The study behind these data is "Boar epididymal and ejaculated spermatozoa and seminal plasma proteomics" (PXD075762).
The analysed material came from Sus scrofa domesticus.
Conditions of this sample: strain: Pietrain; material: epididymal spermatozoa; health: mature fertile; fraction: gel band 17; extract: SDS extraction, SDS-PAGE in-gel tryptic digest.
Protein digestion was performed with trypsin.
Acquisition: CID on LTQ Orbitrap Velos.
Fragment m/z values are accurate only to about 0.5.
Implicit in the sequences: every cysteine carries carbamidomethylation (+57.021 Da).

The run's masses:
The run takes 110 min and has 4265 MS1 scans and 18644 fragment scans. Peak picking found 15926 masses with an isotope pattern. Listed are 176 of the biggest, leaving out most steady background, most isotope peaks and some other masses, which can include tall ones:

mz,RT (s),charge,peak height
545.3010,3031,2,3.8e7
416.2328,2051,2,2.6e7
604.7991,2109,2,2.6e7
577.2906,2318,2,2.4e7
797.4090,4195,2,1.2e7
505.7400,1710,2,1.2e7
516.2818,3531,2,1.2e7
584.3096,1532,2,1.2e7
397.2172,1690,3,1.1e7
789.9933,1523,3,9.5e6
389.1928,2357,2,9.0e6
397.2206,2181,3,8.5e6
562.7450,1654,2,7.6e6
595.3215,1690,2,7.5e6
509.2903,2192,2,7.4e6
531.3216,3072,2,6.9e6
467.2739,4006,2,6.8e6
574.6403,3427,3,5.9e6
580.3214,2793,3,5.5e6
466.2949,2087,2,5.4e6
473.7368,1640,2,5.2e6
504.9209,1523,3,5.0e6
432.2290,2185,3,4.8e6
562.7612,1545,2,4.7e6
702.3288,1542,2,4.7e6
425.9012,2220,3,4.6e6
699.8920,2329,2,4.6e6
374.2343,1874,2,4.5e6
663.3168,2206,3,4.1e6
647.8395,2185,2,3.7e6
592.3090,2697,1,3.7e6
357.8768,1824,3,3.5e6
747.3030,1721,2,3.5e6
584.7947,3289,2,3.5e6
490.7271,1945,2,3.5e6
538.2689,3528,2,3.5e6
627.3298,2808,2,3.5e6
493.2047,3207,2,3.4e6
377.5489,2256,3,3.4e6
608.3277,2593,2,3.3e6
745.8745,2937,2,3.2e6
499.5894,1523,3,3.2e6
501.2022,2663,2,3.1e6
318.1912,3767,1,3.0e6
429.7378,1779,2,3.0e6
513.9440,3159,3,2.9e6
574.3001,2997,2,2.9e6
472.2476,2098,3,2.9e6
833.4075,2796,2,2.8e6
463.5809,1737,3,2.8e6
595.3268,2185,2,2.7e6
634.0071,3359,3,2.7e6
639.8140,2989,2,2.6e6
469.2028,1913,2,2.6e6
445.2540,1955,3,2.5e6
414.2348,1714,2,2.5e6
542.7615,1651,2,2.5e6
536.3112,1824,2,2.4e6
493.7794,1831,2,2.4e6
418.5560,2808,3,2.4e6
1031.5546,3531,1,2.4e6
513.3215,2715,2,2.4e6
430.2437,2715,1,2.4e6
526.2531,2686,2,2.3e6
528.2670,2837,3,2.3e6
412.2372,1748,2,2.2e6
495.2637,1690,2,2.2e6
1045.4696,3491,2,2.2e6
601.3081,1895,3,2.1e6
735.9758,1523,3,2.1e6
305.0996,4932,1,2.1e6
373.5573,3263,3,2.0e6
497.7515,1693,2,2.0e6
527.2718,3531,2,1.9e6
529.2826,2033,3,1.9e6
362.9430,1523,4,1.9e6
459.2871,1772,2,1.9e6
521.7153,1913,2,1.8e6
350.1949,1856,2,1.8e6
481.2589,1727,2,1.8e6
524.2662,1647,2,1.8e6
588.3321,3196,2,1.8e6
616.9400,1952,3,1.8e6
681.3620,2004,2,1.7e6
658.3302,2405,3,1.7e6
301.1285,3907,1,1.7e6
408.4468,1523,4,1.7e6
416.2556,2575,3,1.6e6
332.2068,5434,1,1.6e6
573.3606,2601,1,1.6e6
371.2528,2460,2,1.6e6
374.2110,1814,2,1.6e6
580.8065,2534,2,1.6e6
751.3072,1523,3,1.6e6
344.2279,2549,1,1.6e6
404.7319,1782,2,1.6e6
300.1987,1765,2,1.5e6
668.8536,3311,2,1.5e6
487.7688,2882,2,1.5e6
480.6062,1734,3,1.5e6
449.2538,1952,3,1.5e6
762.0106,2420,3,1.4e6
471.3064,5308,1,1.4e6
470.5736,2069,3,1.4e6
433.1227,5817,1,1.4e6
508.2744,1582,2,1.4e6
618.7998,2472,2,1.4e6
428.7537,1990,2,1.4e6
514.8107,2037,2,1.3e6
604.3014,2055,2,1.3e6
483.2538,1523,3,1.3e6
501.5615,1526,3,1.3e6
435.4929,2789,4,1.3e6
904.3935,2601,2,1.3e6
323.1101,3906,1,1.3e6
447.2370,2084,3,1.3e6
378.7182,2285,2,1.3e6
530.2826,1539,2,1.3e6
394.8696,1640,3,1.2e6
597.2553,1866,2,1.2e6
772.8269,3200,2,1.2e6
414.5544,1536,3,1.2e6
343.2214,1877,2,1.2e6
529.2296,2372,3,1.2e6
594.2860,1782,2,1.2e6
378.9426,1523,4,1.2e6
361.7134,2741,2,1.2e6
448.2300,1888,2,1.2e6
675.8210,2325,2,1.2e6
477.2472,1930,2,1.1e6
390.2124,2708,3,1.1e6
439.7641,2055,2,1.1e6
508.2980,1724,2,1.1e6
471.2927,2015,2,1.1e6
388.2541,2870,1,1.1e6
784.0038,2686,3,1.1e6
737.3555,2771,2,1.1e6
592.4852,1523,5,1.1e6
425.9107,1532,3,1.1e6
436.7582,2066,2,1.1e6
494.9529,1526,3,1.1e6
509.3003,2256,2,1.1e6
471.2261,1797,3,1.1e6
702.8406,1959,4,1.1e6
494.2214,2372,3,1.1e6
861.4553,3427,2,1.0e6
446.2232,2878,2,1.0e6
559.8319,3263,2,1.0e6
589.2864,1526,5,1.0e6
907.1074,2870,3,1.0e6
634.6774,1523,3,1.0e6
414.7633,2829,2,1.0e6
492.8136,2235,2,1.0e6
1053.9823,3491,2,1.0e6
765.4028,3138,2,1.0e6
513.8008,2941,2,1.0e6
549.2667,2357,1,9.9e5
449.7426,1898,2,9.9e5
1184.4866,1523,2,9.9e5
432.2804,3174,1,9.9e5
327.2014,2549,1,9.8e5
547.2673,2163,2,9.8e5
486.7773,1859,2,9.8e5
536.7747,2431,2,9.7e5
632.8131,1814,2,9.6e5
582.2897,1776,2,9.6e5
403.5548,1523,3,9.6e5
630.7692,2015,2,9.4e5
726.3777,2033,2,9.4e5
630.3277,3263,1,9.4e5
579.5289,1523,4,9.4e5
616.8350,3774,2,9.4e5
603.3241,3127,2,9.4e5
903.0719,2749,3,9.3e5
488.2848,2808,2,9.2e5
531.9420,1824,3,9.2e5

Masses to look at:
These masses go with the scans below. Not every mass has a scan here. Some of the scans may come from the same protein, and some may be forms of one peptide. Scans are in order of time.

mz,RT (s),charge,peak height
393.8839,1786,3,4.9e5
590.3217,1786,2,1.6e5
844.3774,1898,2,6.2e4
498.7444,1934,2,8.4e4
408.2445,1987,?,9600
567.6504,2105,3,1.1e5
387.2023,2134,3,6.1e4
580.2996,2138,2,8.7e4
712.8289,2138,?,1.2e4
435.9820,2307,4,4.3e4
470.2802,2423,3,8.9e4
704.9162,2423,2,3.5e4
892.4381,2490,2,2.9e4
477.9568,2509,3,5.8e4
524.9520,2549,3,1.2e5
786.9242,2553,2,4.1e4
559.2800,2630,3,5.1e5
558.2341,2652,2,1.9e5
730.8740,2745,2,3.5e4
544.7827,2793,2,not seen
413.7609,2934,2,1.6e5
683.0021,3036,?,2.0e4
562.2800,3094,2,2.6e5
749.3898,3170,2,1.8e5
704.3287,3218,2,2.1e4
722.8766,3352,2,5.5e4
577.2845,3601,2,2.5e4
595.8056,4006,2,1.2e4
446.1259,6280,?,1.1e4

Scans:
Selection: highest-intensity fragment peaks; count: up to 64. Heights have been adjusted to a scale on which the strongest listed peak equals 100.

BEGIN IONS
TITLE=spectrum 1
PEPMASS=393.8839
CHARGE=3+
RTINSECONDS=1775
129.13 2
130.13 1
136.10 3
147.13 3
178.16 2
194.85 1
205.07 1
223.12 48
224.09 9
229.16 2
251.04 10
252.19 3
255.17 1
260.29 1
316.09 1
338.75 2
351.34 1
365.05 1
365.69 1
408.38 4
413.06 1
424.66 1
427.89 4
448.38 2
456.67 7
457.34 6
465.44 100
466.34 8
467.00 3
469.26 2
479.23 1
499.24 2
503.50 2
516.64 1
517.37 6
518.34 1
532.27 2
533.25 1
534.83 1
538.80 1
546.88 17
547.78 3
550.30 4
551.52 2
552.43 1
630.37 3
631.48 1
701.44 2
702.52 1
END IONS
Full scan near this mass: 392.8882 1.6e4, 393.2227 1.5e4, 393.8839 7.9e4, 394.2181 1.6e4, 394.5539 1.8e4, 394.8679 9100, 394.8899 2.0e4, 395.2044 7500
Possible peptides: {"SYNNALEKLK": 0.99}
Assignments:
136.10 imm. Y
147.13 y1
223.12 a2
251.04 b2
408.38 y7^2
465.44 y8^2
546.88 y9^2
550.30 b5
630.37 y5

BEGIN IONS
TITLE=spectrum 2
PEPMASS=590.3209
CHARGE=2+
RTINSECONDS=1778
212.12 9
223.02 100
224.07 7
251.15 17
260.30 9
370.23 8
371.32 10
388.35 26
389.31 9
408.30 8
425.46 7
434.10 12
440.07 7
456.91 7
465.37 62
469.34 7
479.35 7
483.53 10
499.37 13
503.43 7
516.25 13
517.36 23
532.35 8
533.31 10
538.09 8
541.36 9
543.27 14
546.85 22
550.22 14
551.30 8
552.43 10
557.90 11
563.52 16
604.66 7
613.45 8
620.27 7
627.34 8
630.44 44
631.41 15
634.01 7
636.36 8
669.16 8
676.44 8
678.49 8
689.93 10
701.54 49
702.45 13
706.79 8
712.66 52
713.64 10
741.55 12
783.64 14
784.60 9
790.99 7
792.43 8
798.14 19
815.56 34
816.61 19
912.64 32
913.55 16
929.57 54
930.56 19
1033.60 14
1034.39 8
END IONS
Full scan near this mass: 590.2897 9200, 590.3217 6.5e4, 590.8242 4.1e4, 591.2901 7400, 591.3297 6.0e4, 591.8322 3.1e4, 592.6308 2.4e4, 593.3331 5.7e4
The same neutral mass as scan 1, at another charge and at about the same time. The peaks in common include scan 1's b2, b5, y5, y7^2, y8^2 and y9^2.
Possible peptides: {"SYNNALEKLK": 0.99}
Assignments:
223.02 a2
251.15 b2
260.30 y2
370.23 y3-H2O
371.32 y3-NH3
388.35 y3
389.31 y3 isotope
408.30 y7^2
465.37 y8^2
479.35 b4
499.37 y4-H2O
517.36 y4
532.35 b5-H2O
533.31 b5-NH3
546.85 y9^2
550.22 b5
613.45 y5-NH3
630.44 y5
631.41 y5 isotope
701.54 y6
702.45 y6 isotope
792.43 b7
815.56 y7
816.61 y7 isotope
929.57 y8
930.56 y8 isotope
1033.60 b9

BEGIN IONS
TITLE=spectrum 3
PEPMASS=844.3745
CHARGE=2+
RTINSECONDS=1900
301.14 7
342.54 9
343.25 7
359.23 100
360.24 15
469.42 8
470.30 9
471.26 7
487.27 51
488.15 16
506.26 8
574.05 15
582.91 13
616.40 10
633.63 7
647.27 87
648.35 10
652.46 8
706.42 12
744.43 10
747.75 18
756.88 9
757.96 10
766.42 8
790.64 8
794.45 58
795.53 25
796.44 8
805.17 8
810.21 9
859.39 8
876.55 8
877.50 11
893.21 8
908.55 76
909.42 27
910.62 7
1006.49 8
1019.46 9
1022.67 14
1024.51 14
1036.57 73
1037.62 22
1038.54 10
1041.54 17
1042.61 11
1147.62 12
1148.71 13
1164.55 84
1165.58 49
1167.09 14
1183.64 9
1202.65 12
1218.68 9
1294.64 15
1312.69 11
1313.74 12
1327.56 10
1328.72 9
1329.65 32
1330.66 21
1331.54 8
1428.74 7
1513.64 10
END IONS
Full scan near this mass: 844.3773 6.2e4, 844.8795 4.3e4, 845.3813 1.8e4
Possible peptides: {"ASTTYQQNFCQPSR": 0.99}
Assignments:
343.25 b4-H2O
359.23 y3
360.24 y3 isotope
470.30 y4-NH3
487.27 y4
488.15 y4 isotope
506.26 b5-H2O
582.91 y9^2
647.27 y5
648.35 y5 isotope
652.46 b6
794.45 y6
795.53 y6 isotope
876.55 b8-H2O
877.50 b8-NH3
908.55 y7
909.42 y7 isotope
1019.46 y8-NH3
1024.51 b9-NH3
1036.57 y8
1037.62 y8 isotope
1041.54 b9
1042.61 b9 isotope
1147.62 y9-NH3
1164.55 y9
1165.58 y9 isotope
1183.64 b10-H2O
1312.69 b11-NH3
1327.56 y10
1328.72 y10 isotope
1329.65 b11
1330.66 b11 isotope
1428.74 y11
1513.64 b13

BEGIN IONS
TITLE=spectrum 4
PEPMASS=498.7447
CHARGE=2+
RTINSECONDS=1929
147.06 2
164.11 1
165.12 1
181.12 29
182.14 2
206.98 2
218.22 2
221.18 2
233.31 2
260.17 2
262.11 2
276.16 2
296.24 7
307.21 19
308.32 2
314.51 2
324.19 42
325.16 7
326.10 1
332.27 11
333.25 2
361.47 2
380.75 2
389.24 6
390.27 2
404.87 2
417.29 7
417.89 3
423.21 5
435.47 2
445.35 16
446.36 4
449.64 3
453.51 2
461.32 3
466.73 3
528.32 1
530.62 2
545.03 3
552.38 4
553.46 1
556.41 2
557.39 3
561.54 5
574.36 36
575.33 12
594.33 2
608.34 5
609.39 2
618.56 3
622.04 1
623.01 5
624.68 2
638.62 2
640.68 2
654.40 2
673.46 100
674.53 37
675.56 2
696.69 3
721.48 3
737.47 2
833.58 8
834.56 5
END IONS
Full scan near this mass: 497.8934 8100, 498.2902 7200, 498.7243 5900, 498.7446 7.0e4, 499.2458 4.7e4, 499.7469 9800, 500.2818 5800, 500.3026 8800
Possible peptides: {"YCVEINAK": 0.99}
Assignments:
218.22 y2
296.24 a2
307.21 b2-NH3
324.19 b2
332.27 y3
417.29 y7^2
423.21 b3
445.35 y4
446.36 y4 isotope
552.38 b4
553.46 b4 isotope
557.39 y5-NH3
574.36 y5
575.33 y5 isotope
673.46 y6
674.53 y6 isotope
833.58 y7
834.56 y7 isotope

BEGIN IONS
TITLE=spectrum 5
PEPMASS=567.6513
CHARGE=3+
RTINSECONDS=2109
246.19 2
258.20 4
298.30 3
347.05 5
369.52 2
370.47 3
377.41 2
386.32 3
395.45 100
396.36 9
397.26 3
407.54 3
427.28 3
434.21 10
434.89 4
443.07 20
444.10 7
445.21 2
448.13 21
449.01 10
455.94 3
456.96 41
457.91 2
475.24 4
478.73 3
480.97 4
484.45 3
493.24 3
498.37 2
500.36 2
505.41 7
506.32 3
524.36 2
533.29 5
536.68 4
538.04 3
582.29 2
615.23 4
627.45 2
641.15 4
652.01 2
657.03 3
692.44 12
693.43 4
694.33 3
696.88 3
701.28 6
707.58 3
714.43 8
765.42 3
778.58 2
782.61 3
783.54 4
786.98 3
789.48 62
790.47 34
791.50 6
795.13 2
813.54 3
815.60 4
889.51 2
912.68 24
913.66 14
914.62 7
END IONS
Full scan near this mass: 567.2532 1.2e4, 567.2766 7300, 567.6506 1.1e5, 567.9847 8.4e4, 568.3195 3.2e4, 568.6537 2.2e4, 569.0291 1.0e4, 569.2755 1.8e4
Possible peptides: {"KKIQEWVPPSTPYK": 0.99}
Assignments:
370.47 b3
395.45 y7^2
456.96 b7^2
498.37 b4
627.45 b5
692.44 y6
693.43 y6 isotope
789.48 y7
790.47 y7 isotope
813.54 b6
912.68 b7
913.66 b7 isotope

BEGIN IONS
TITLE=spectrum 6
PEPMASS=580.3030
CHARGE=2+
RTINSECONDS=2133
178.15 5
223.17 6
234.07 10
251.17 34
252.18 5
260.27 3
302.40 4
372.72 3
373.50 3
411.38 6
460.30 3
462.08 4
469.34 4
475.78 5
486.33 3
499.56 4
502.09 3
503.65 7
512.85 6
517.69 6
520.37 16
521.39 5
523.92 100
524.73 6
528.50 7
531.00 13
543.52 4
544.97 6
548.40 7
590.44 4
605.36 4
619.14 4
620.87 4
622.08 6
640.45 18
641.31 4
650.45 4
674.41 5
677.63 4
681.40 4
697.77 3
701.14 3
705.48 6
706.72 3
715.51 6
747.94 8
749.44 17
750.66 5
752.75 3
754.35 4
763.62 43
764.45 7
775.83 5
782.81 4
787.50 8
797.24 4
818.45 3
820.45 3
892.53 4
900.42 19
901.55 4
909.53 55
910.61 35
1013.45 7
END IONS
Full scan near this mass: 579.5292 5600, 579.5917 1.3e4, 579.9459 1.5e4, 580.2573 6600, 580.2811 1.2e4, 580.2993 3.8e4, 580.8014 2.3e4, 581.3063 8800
Possible peptides: {"IHCNDFLIK": 0.90}
Assignments:
223.17 a2
234.07 b2-NH3
251.17 b2
260.27 y2
373.50 y3
411.38 b3
520.37 y4
521.39 y4 isotope
523.92 y8^2
640.45 b5
641.31 b5 isotope
749.44 y6
787.50 b6
892.53 y7-NH3
900.42 b7
901.55 b7 isotope
909.53 y7
910.61 y7 isotope
1013.45 b8

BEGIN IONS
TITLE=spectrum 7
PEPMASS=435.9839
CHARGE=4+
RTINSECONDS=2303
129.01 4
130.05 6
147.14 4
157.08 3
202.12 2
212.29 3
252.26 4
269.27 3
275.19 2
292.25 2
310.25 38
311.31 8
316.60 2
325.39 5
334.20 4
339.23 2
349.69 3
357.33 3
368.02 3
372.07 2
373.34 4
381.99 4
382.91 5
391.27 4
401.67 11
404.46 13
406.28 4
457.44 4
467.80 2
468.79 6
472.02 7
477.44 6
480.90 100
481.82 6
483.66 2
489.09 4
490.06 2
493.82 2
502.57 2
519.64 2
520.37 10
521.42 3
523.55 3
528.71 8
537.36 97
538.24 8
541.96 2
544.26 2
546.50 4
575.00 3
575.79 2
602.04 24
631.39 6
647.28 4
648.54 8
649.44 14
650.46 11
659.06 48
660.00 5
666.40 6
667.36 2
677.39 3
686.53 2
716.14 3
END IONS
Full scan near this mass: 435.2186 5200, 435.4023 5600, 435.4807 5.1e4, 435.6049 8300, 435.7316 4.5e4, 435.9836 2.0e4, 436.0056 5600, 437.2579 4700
Possible peptides: {"KIFPESVCEINIYK as its M+1 isotope": 0.99}
Assignments:
147.14 y1
310.25 y2
401.67 b7^2
537.36 y4
538.24 y4 isotope
659.06 b11^2

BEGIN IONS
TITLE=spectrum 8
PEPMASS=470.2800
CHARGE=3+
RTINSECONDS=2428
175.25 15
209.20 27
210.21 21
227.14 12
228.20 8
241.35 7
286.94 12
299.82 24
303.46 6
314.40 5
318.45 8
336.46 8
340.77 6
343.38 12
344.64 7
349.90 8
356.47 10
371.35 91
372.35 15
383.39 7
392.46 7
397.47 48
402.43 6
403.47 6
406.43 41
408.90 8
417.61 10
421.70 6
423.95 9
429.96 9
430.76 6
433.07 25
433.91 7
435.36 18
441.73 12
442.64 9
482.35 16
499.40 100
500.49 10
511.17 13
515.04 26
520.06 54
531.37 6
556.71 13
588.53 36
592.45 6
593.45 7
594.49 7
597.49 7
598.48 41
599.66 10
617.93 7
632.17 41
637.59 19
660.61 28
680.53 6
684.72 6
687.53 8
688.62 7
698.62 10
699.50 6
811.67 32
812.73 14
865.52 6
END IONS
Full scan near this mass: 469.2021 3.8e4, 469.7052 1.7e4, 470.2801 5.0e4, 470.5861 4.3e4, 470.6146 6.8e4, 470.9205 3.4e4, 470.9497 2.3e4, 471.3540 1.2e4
Possible peptides: {"TRPELTLVQPVR": 0.99}
Assignments:
175.25 y1
349.90 b6^2
356.47 y6^2
371.35 y3
372.35 y3 isotope
397.47 b7-H2O^2
406.43 b7^2
482.35 y4-NH3
499.40 y4
500.49 y4 isotope
520.06 b9^2
597.49 b5
598.48 y5
599.66 y5 isotope
617.93 b11^2
698.62 b6
699.50 b6 isotope
811.67 b7
812.73 b7 isotope

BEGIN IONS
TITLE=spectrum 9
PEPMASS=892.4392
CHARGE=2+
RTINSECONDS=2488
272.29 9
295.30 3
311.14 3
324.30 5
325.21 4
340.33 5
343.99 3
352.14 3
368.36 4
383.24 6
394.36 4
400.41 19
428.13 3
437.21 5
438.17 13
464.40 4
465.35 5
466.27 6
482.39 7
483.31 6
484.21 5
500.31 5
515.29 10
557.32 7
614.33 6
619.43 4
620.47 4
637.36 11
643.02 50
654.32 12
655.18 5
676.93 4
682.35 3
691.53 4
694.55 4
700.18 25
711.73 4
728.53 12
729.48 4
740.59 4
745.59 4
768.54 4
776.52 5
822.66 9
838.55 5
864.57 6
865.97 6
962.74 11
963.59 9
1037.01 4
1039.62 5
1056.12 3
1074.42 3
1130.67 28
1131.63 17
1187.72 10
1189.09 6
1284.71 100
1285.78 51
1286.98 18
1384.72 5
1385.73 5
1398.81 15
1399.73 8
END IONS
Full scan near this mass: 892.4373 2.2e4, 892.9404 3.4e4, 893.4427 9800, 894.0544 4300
Possible peptides: {"GNTLNPGPAAYNVDQPR": 0.99}
Assignments:
272.29 y2
368.36 b4-H2O
383.24 y3-NH3
400.41 y3
482.39 b5-H2O
500.31 b5
515.29 y4
614.33 y5
637.36 b7-NH3
643.02 y12^2
654.32 b7
655.18 b7 isotope
700.18 y13^2
728.53 y6
729.48 y6 isotope
822.66 b9
962.74 y8
963.59 y8 isotope
1039.62 b11-NH3
1130.67 y10
1131.63 y10 isotope
1187.72 y11
1284.71 y12
1285.78 y12 isotope
1384.72 b14
1385.73 b14 isotope
1398.81 y13
1399.73 y13 isotope

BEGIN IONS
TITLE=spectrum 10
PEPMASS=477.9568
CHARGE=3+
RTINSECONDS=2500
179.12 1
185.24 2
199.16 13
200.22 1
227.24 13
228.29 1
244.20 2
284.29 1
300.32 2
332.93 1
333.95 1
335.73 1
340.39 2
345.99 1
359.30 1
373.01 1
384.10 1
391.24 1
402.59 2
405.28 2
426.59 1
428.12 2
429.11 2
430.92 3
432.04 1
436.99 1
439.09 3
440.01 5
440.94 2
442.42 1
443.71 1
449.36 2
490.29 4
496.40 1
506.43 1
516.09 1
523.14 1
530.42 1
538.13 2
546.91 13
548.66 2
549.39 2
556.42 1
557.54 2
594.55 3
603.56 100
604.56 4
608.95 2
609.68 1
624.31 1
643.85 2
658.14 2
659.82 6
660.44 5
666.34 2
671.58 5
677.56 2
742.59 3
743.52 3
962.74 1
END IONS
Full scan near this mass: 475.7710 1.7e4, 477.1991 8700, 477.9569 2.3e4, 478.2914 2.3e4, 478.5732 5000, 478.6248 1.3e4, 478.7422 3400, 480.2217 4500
Possible peptides: {"IILLTGYQTGKPK": 0.99}
Assignments:
199.16 a2
227.24 b2
244.20 y2
340.39 b3
430.92 y8-H2O^2
440.01 y8^2
490.29 y9^2
546.91 y10^2
603.56 y11^2
659.82 y12^2

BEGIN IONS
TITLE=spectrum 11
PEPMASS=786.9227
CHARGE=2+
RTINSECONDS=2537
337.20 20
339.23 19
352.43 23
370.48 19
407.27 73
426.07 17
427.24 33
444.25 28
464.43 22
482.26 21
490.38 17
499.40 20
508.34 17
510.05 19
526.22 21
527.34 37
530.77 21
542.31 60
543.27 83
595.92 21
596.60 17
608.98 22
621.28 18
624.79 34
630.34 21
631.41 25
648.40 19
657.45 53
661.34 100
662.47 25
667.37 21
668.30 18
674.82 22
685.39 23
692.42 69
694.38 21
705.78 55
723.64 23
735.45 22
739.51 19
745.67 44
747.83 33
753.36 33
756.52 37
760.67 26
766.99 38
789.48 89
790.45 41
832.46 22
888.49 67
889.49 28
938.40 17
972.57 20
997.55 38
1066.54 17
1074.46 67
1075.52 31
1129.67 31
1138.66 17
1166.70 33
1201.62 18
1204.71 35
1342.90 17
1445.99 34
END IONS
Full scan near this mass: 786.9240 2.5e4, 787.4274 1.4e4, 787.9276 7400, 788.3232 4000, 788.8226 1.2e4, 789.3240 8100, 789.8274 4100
Compared with scan 5, this peptide measures about 128.10 Da lighter. Recurring here: that scan's y6 and y7. Moved by the same mass: scan 5's b5 to 499.40 (b4 here), b6 to 685.39 (b5 here).
Possible peptides: {"KIQEWVPPSTPYK": 0.99}
Assignments:
407.27 y3
482.26 b4-NH3
499.40 b4
508.34 y4
657.45 a5 or y11-H2O^2
667.37 b5-H2O
685.39 b5
692.42 y6
789.48 y7
790.45 y7 isotope
888.49 y8
889.49 y8 isotope
1074.46 y9
1075.52 y9 isotope
1138.66 a10
1166.70 b10

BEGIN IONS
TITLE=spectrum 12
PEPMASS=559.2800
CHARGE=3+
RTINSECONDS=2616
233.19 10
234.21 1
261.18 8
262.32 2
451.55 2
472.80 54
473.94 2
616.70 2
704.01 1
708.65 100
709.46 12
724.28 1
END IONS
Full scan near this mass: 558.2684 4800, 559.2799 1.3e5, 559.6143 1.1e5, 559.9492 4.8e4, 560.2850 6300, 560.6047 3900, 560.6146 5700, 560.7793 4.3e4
Possible peptides: {"FLPSYQAVEYM(+15.99)RR": 0.60}
Assignments:
233.19 a2
261.18 b2
472.80 y11^3
708.65 y11^2

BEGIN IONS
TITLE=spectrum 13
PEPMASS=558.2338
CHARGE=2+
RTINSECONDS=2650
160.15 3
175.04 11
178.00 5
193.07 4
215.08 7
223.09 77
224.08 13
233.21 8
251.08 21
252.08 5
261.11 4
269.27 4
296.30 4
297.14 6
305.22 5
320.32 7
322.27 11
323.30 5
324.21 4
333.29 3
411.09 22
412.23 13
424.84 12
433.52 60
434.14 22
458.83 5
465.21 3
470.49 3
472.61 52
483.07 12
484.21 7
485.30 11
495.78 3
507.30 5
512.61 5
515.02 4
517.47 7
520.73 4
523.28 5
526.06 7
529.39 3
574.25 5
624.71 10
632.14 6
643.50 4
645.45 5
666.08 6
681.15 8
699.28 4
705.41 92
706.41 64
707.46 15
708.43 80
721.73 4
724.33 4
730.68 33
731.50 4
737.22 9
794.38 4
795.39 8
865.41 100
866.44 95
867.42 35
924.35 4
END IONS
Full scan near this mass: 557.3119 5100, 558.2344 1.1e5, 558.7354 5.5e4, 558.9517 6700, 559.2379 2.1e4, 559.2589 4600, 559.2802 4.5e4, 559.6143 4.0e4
Possible peptides: {"SYCYGYFR": 0.99}
Assignments:
175.04 y1
223.09 a2
233.21 b2-H2O
251.08 b2
305.22 y2-NH3
322.27 y2
411.09 b3
433.52 y6^2
485.30 y3
574.25 b4
705.41 y5
794.38 b6
865.41 y6

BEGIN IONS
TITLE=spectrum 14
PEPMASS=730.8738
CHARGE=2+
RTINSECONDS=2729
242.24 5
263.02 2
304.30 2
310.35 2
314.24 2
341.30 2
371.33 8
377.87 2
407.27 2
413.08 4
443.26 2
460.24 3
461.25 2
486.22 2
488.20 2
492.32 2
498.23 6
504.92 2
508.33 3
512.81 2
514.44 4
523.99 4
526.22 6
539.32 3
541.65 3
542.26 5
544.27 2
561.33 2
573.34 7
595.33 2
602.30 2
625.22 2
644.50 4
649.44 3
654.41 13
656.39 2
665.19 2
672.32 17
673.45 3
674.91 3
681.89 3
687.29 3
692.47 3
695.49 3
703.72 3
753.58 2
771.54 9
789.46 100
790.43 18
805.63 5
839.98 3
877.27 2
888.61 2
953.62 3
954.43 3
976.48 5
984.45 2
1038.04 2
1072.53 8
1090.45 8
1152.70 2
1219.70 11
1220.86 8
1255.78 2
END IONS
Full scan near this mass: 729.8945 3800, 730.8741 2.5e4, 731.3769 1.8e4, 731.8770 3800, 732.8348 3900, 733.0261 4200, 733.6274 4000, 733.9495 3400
Relative to scan 11, the neutral mass is about 112.10 Da lighter. The peaks in common include scan 11's y3, y4, y6 and y7. Moved by the same mass: that scan's b5 to 573.34 (b4 here).
Possible peptides: {"IQEW(+15.99)VPPSTPYK": 0.90}
Assignments:
242.24 b2
310.35 y2
371.33 b3
407.27 y3
508.33 y4
573.34 b4
595.33 y5
644.50 a5
654.41 b5-H2O
672.32 b5
673.45 b5 isotope
692.47 y6
771.54 y7-H2O
789.46 y7
790.43 y7 isotope
953.62 b8
1072.53 y9-H2O
1090.45 y9
1219.70 y10
1220.86 y10 isotope

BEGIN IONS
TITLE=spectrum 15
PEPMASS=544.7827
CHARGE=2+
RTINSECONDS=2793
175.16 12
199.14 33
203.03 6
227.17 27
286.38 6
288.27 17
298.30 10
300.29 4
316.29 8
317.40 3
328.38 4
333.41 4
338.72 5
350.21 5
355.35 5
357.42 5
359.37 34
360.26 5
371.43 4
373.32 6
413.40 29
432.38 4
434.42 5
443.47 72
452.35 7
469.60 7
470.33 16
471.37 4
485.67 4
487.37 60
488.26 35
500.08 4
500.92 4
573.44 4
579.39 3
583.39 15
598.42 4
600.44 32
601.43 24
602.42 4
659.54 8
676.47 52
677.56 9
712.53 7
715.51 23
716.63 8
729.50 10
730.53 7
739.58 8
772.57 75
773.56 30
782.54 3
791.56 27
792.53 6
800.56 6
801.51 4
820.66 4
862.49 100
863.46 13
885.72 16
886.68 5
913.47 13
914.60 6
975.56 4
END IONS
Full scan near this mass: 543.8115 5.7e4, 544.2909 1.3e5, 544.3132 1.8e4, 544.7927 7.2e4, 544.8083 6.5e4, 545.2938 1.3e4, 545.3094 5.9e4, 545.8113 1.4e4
Possible peptides: {"SDLGDIQAIR as its M+1 isotope": 0.90}
Assignments:
175.16 y1 or a2
203.03 b2
288.27 y2 or a3
298.30 b3-H2O
316.29 b3
355.35 b4-H2O
359.37 y3
360.26 y3 isotope
373.32 b4
443.47 y8^2
470.33 y4-NH3 or b5-H2O
487.37 y4
583.39 b6-H2O
600.44 y5
715.51 y6
716.63 y6 isotope
729.50 b7
772.57 y7
773.56 y7 isotope
782.54 b8-H2O
800.56 b8
885.72 y8
886.68 y8 isotope
913.47 b9
914.60 b9 isotope

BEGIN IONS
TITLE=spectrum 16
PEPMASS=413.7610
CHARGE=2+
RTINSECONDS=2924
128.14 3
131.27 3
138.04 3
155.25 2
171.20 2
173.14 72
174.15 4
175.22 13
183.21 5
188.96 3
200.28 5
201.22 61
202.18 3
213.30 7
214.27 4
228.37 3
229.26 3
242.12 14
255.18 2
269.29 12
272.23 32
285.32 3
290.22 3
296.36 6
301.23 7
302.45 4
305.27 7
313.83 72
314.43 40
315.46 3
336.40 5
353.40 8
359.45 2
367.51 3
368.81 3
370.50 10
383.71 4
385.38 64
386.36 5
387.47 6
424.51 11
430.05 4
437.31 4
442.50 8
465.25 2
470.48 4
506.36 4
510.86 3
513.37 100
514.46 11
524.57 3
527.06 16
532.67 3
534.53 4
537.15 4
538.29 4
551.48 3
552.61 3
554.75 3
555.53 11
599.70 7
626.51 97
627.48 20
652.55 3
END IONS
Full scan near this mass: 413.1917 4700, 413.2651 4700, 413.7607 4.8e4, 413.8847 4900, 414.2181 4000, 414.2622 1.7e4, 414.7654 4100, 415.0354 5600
Possible peptides: {"SLLQLPR": 0.99}
Assignments:
173.14 a2
175.22 y1
183.21 b2-H2O
201.22 b2
272.23 y2
296.36 b3-H2O
313.83 y5^2
370.50 y6^2
385.38 y3
386.36 y3 isotope
513.37 y4
514.46 y4 isotope
555.53 b5
626.51 y5
627.48 y5 isotope
652.55 b6

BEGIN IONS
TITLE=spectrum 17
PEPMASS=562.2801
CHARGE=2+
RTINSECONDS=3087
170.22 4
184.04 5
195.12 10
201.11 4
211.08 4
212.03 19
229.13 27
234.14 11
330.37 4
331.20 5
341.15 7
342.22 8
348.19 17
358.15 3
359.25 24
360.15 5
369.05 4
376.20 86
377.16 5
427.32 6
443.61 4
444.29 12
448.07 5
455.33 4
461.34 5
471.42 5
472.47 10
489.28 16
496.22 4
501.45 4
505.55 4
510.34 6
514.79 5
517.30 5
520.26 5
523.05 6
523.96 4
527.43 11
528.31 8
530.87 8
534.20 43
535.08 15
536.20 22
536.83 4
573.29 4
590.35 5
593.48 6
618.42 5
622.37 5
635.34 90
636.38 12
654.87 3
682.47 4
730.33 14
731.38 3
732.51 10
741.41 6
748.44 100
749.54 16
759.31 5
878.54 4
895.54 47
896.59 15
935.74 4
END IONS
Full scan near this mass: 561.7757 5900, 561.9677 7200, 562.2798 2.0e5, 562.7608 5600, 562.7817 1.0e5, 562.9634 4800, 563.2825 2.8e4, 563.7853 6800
Possible peptides: {"NNFLTWNSK": 0.99}
Assignments:
201.11 a2
211.08 b2-H2O
212.03 b2-NH3
229.13 b2
234.14 y2
331.20 y3-NH3
348.19 y3 or a3
358.15 b3-H2O
359.25 b3-NH3
360.15 b3-NH3 isotope
376.20 b3
377.16 b3 isotope
489.28 b4
517.30 y4-NH3
534.20 y4
535.08 y4 isotope
573.29 b5-NH3
590.35 b5
635.34 y5
636.38 y5 isotope
730.33 y6-H2O
748.44 y6
749.54 y6 isotope
759.31 b6-NH3
878.54 y7-NH3
895.54 y7
896.59 y7 isotope

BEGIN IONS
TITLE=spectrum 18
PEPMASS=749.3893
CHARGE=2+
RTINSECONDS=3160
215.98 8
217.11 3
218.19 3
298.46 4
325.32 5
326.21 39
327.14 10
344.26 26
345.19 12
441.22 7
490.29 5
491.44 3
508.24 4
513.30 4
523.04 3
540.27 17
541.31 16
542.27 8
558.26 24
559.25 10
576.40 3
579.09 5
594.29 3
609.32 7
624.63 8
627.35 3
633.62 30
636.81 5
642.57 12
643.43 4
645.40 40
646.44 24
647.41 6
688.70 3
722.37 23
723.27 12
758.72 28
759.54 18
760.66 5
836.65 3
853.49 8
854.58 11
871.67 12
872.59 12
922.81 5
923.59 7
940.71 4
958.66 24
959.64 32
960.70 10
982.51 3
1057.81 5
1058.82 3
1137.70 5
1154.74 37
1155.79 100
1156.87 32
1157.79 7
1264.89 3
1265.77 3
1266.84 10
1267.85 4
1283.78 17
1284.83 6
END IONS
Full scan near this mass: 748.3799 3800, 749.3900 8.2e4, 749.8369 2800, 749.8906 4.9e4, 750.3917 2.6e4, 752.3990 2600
Possible peptides: no reliable match

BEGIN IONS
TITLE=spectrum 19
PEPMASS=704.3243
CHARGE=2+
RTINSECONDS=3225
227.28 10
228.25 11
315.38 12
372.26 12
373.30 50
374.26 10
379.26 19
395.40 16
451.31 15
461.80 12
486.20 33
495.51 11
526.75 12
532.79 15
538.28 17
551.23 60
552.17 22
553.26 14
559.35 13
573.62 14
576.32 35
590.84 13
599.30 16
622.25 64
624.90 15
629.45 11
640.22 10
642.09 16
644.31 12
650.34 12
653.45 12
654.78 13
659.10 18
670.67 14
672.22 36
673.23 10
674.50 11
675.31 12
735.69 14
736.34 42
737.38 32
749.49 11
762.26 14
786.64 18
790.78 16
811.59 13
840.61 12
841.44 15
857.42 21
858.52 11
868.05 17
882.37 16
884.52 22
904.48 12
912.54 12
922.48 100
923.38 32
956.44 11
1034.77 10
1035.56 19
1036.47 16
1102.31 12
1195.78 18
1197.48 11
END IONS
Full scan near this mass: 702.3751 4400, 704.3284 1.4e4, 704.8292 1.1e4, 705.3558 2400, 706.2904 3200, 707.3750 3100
Possible peptides: {"VLCIWNAGDGM(+15.99)R": 0.90}
Assignments:
373.30 b3
374.26 b3 isotope
379.26 y3
461.80 y8^2
486.20 b4
551.23 y5
552.17 y5 isotope
622.25 y6
672.22 b5
673.23 b5 isotope
736.34 y7
786.64 b6
857.42 b7
858.52 b7 isotope
904.48 y8-H2O
922.48 y8
923.38 y8 isotope
1035.56 y9
1036.47 y9 isotope

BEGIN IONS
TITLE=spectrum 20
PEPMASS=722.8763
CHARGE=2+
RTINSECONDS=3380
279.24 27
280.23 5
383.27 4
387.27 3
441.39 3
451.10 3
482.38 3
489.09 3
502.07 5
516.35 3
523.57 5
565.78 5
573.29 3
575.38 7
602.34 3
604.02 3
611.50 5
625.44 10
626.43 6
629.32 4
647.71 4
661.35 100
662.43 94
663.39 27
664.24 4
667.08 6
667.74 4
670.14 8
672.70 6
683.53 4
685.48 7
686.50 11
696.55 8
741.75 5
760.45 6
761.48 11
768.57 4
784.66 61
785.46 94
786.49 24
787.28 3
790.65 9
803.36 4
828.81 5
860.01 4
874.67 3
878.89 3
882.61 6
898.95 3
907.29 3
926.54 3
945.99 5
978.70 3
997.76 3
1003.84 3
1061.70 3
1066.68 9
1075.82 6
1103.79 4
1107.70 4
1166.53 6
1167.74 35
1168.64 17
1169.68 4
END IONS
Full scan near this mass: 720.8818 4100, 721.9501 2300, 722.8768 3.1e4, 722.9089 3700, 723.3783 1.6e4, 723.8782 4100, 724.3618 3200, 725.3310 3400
Relative to scan 11, the neutral mass is about 128.09 Da lighter. The peaks in common include scan 11's b5. Shifted by that mass: that scan's y3 to 279.24 (y2 here), y7 to 661.35 (y6 here), y8 to 760.45 (y7 here).
Possible peptides: {"KIQEWVPPSTPY": 0.99}
Assignments:
279.24 y2
482.38 b4-NH3
661.35 y6
685.48 b5
760.45 y7
784.66 b6
978.70 b8

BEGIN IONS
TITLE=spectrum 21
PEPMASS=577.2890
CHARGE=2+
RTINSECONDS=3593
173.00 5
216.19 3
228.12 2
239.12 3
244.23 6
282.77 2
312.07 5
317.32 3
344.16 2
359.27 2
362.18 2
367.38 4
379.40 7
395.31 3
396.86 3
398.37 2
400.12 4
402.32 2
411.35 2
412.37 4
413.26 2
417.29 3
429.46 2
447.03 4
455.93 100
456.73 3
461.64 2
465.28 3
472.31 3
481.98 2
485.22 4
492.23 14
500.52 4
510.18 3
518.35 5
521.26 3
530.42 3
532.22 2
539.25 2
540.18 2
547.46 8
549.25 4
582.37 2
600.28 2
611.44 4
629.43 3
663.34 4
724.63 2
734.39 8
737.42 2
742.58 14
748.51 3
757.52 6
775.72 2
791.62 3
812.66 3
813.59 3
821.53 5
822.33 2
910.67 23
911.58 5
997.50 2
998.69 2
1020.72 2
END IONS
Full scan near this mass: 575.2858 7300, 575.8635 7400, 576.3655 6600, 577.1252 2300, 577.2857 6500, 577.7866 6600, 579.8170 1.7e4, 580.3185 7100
Possible peptides: {"DGAPAYSIFGR": 0.90}
Assignments:
216.19 a3
244.23 b3
379.40 y3
412.37 b5
455.93 y8^2
547.46 a6
724.63 y6-H2O
742.58 y6
757.52 b8-H2O
910.67 y8
911.58 y8 isotope
1020.72 y10-H2O

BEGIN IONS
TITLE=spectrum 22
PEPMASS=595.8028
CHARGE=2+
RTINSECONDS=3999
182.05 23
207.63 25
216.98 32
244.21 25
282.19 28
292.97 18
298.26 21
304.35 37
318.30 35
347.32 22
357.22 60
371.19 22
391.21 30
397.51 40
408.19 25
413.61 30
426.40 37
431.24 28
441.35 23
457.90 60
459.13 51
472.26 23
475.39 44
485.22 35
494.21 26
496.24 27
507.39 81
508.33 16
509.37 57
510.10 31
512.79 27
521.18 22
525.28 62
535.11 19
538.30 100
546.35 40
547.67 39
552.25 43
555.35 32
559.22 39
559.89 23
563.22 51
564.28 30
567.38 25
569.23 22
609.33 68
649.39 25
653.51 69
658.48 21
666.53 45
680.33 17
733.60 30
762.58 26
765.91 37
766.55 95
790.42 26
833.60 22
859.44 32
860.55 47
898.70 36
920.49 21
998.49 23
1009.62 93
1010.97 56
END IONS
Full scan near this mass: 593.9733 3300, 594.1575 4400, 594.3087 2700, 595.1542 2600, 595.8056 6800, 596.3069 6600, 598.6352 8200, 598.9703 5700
Possible peptides: no peptide assigned

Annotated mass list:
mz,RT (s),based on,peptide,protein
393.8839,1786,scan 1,SYNNALEKLK,PKD2L2
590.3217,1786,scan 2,SYNNALEKLK,PKD2L2
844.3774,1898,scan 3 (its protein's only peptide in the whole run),ASTTYQQNFCQPSR,Domain of unknown function with conserved HDNR motif domain-containing protein (A0A8D0X4U8) (rests on one peptide)
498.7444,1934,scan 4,YCVEINAK,REG4
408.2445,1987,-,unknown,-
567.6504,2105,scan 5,KKIQEWVPPSTPYK,NDUFA12
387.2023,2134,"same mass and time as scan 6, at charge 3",IHCNDFLIK,CCIN
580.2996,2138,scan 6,IHCNDFLIK,CCIN
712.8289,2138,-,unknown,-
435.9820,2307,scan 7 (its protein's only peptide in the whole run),KIFPESVCEINIYK as its M+1 isotope,Transmembrane and immunoglobulin domain-containing protein 1 (A0A4X1U0X8) (rests on one peptide)
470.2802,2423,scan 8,TRPELTLVQPVR,ACTL9
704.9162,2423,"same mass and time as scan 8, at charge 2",TRPELTLVQPVR,ACTL9
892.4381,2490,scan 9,GNTLNPGPAAYNVDQPR,CIMAP1B
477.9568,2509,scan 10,IILLTGYQTGKPK,Polycystin family receptor for egg jelly (A0A8D0Z542)
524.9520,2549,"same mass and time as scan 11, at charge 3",KIQEWVPPSTPYK,NDUFA12
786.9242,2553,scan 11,KIQEWVPPSTPYK,NDUFA12
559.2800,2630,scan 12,FLPSYQAVEYM(+15.99)RR (uncertain),"N(4)-(Beta-N-acetylglucosaminyl)-L-asparaginase (A0A8D0JBE0), if the peptide is right"
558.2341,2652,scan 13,SYCYGYFR,REG4
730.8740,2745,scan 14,IQEW(+15.99)VPPSTPYK,NDUFA12
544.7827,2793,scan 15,SDLGDIQAIR as its M+1 isotope,Polycystin family receptor for egg jelly (A0A8D0Z542)
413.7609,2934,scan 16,SLLQLPR,Sperm acrosome developmental regulator (A0A4X1UB69)
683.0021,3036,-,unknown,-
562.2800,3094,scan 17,NNFLTWNSK,REG4
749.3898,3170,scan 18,unknown,-
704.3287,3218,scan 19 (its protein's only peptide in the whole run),VLCIWNAGDGM(+15.99)R,Disintegrin and metalloproteinase domain-containing protein 20-like (A0A8D0UCH4) (rests on one peptide)
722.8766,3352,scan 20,KIQEWVPPSTPY,NDUFA12
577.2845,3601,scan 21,DGAPAYSIFGR,CIMAP1B
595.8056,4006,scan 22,unknown,-
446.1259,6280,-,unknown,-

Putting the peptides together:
- Scans 4, 13 and 17: 3 peptides of Rerating family member 4 (REG4, A0A8D1F7Q1). These scans cover residues 39-46 and 128-144 of its 158 residues.
- Scans 5, 11, 14 and 20: 4 peptides of NADH dehydrogenase [ubiquinone] 1 alpha subcomplex subunit 12 (NDUFA12, A0A4X1SJF2). These scans cover residues 132-145 of its 145 residues.
- Scans 9 and 21: 2 peptides of Ciliary microtubule associated protein 1B (CIMAP1B, F1RXT6). These scans cover residues 82-92 and 213-229 of its 253 residues.
- Scans 10 and 15: 2 peptides of Polycystin family receptor for egg jelly (A0A8D0Z542). These scans cover residues 1289-1298 and 1633-1645 of its 2256 residues.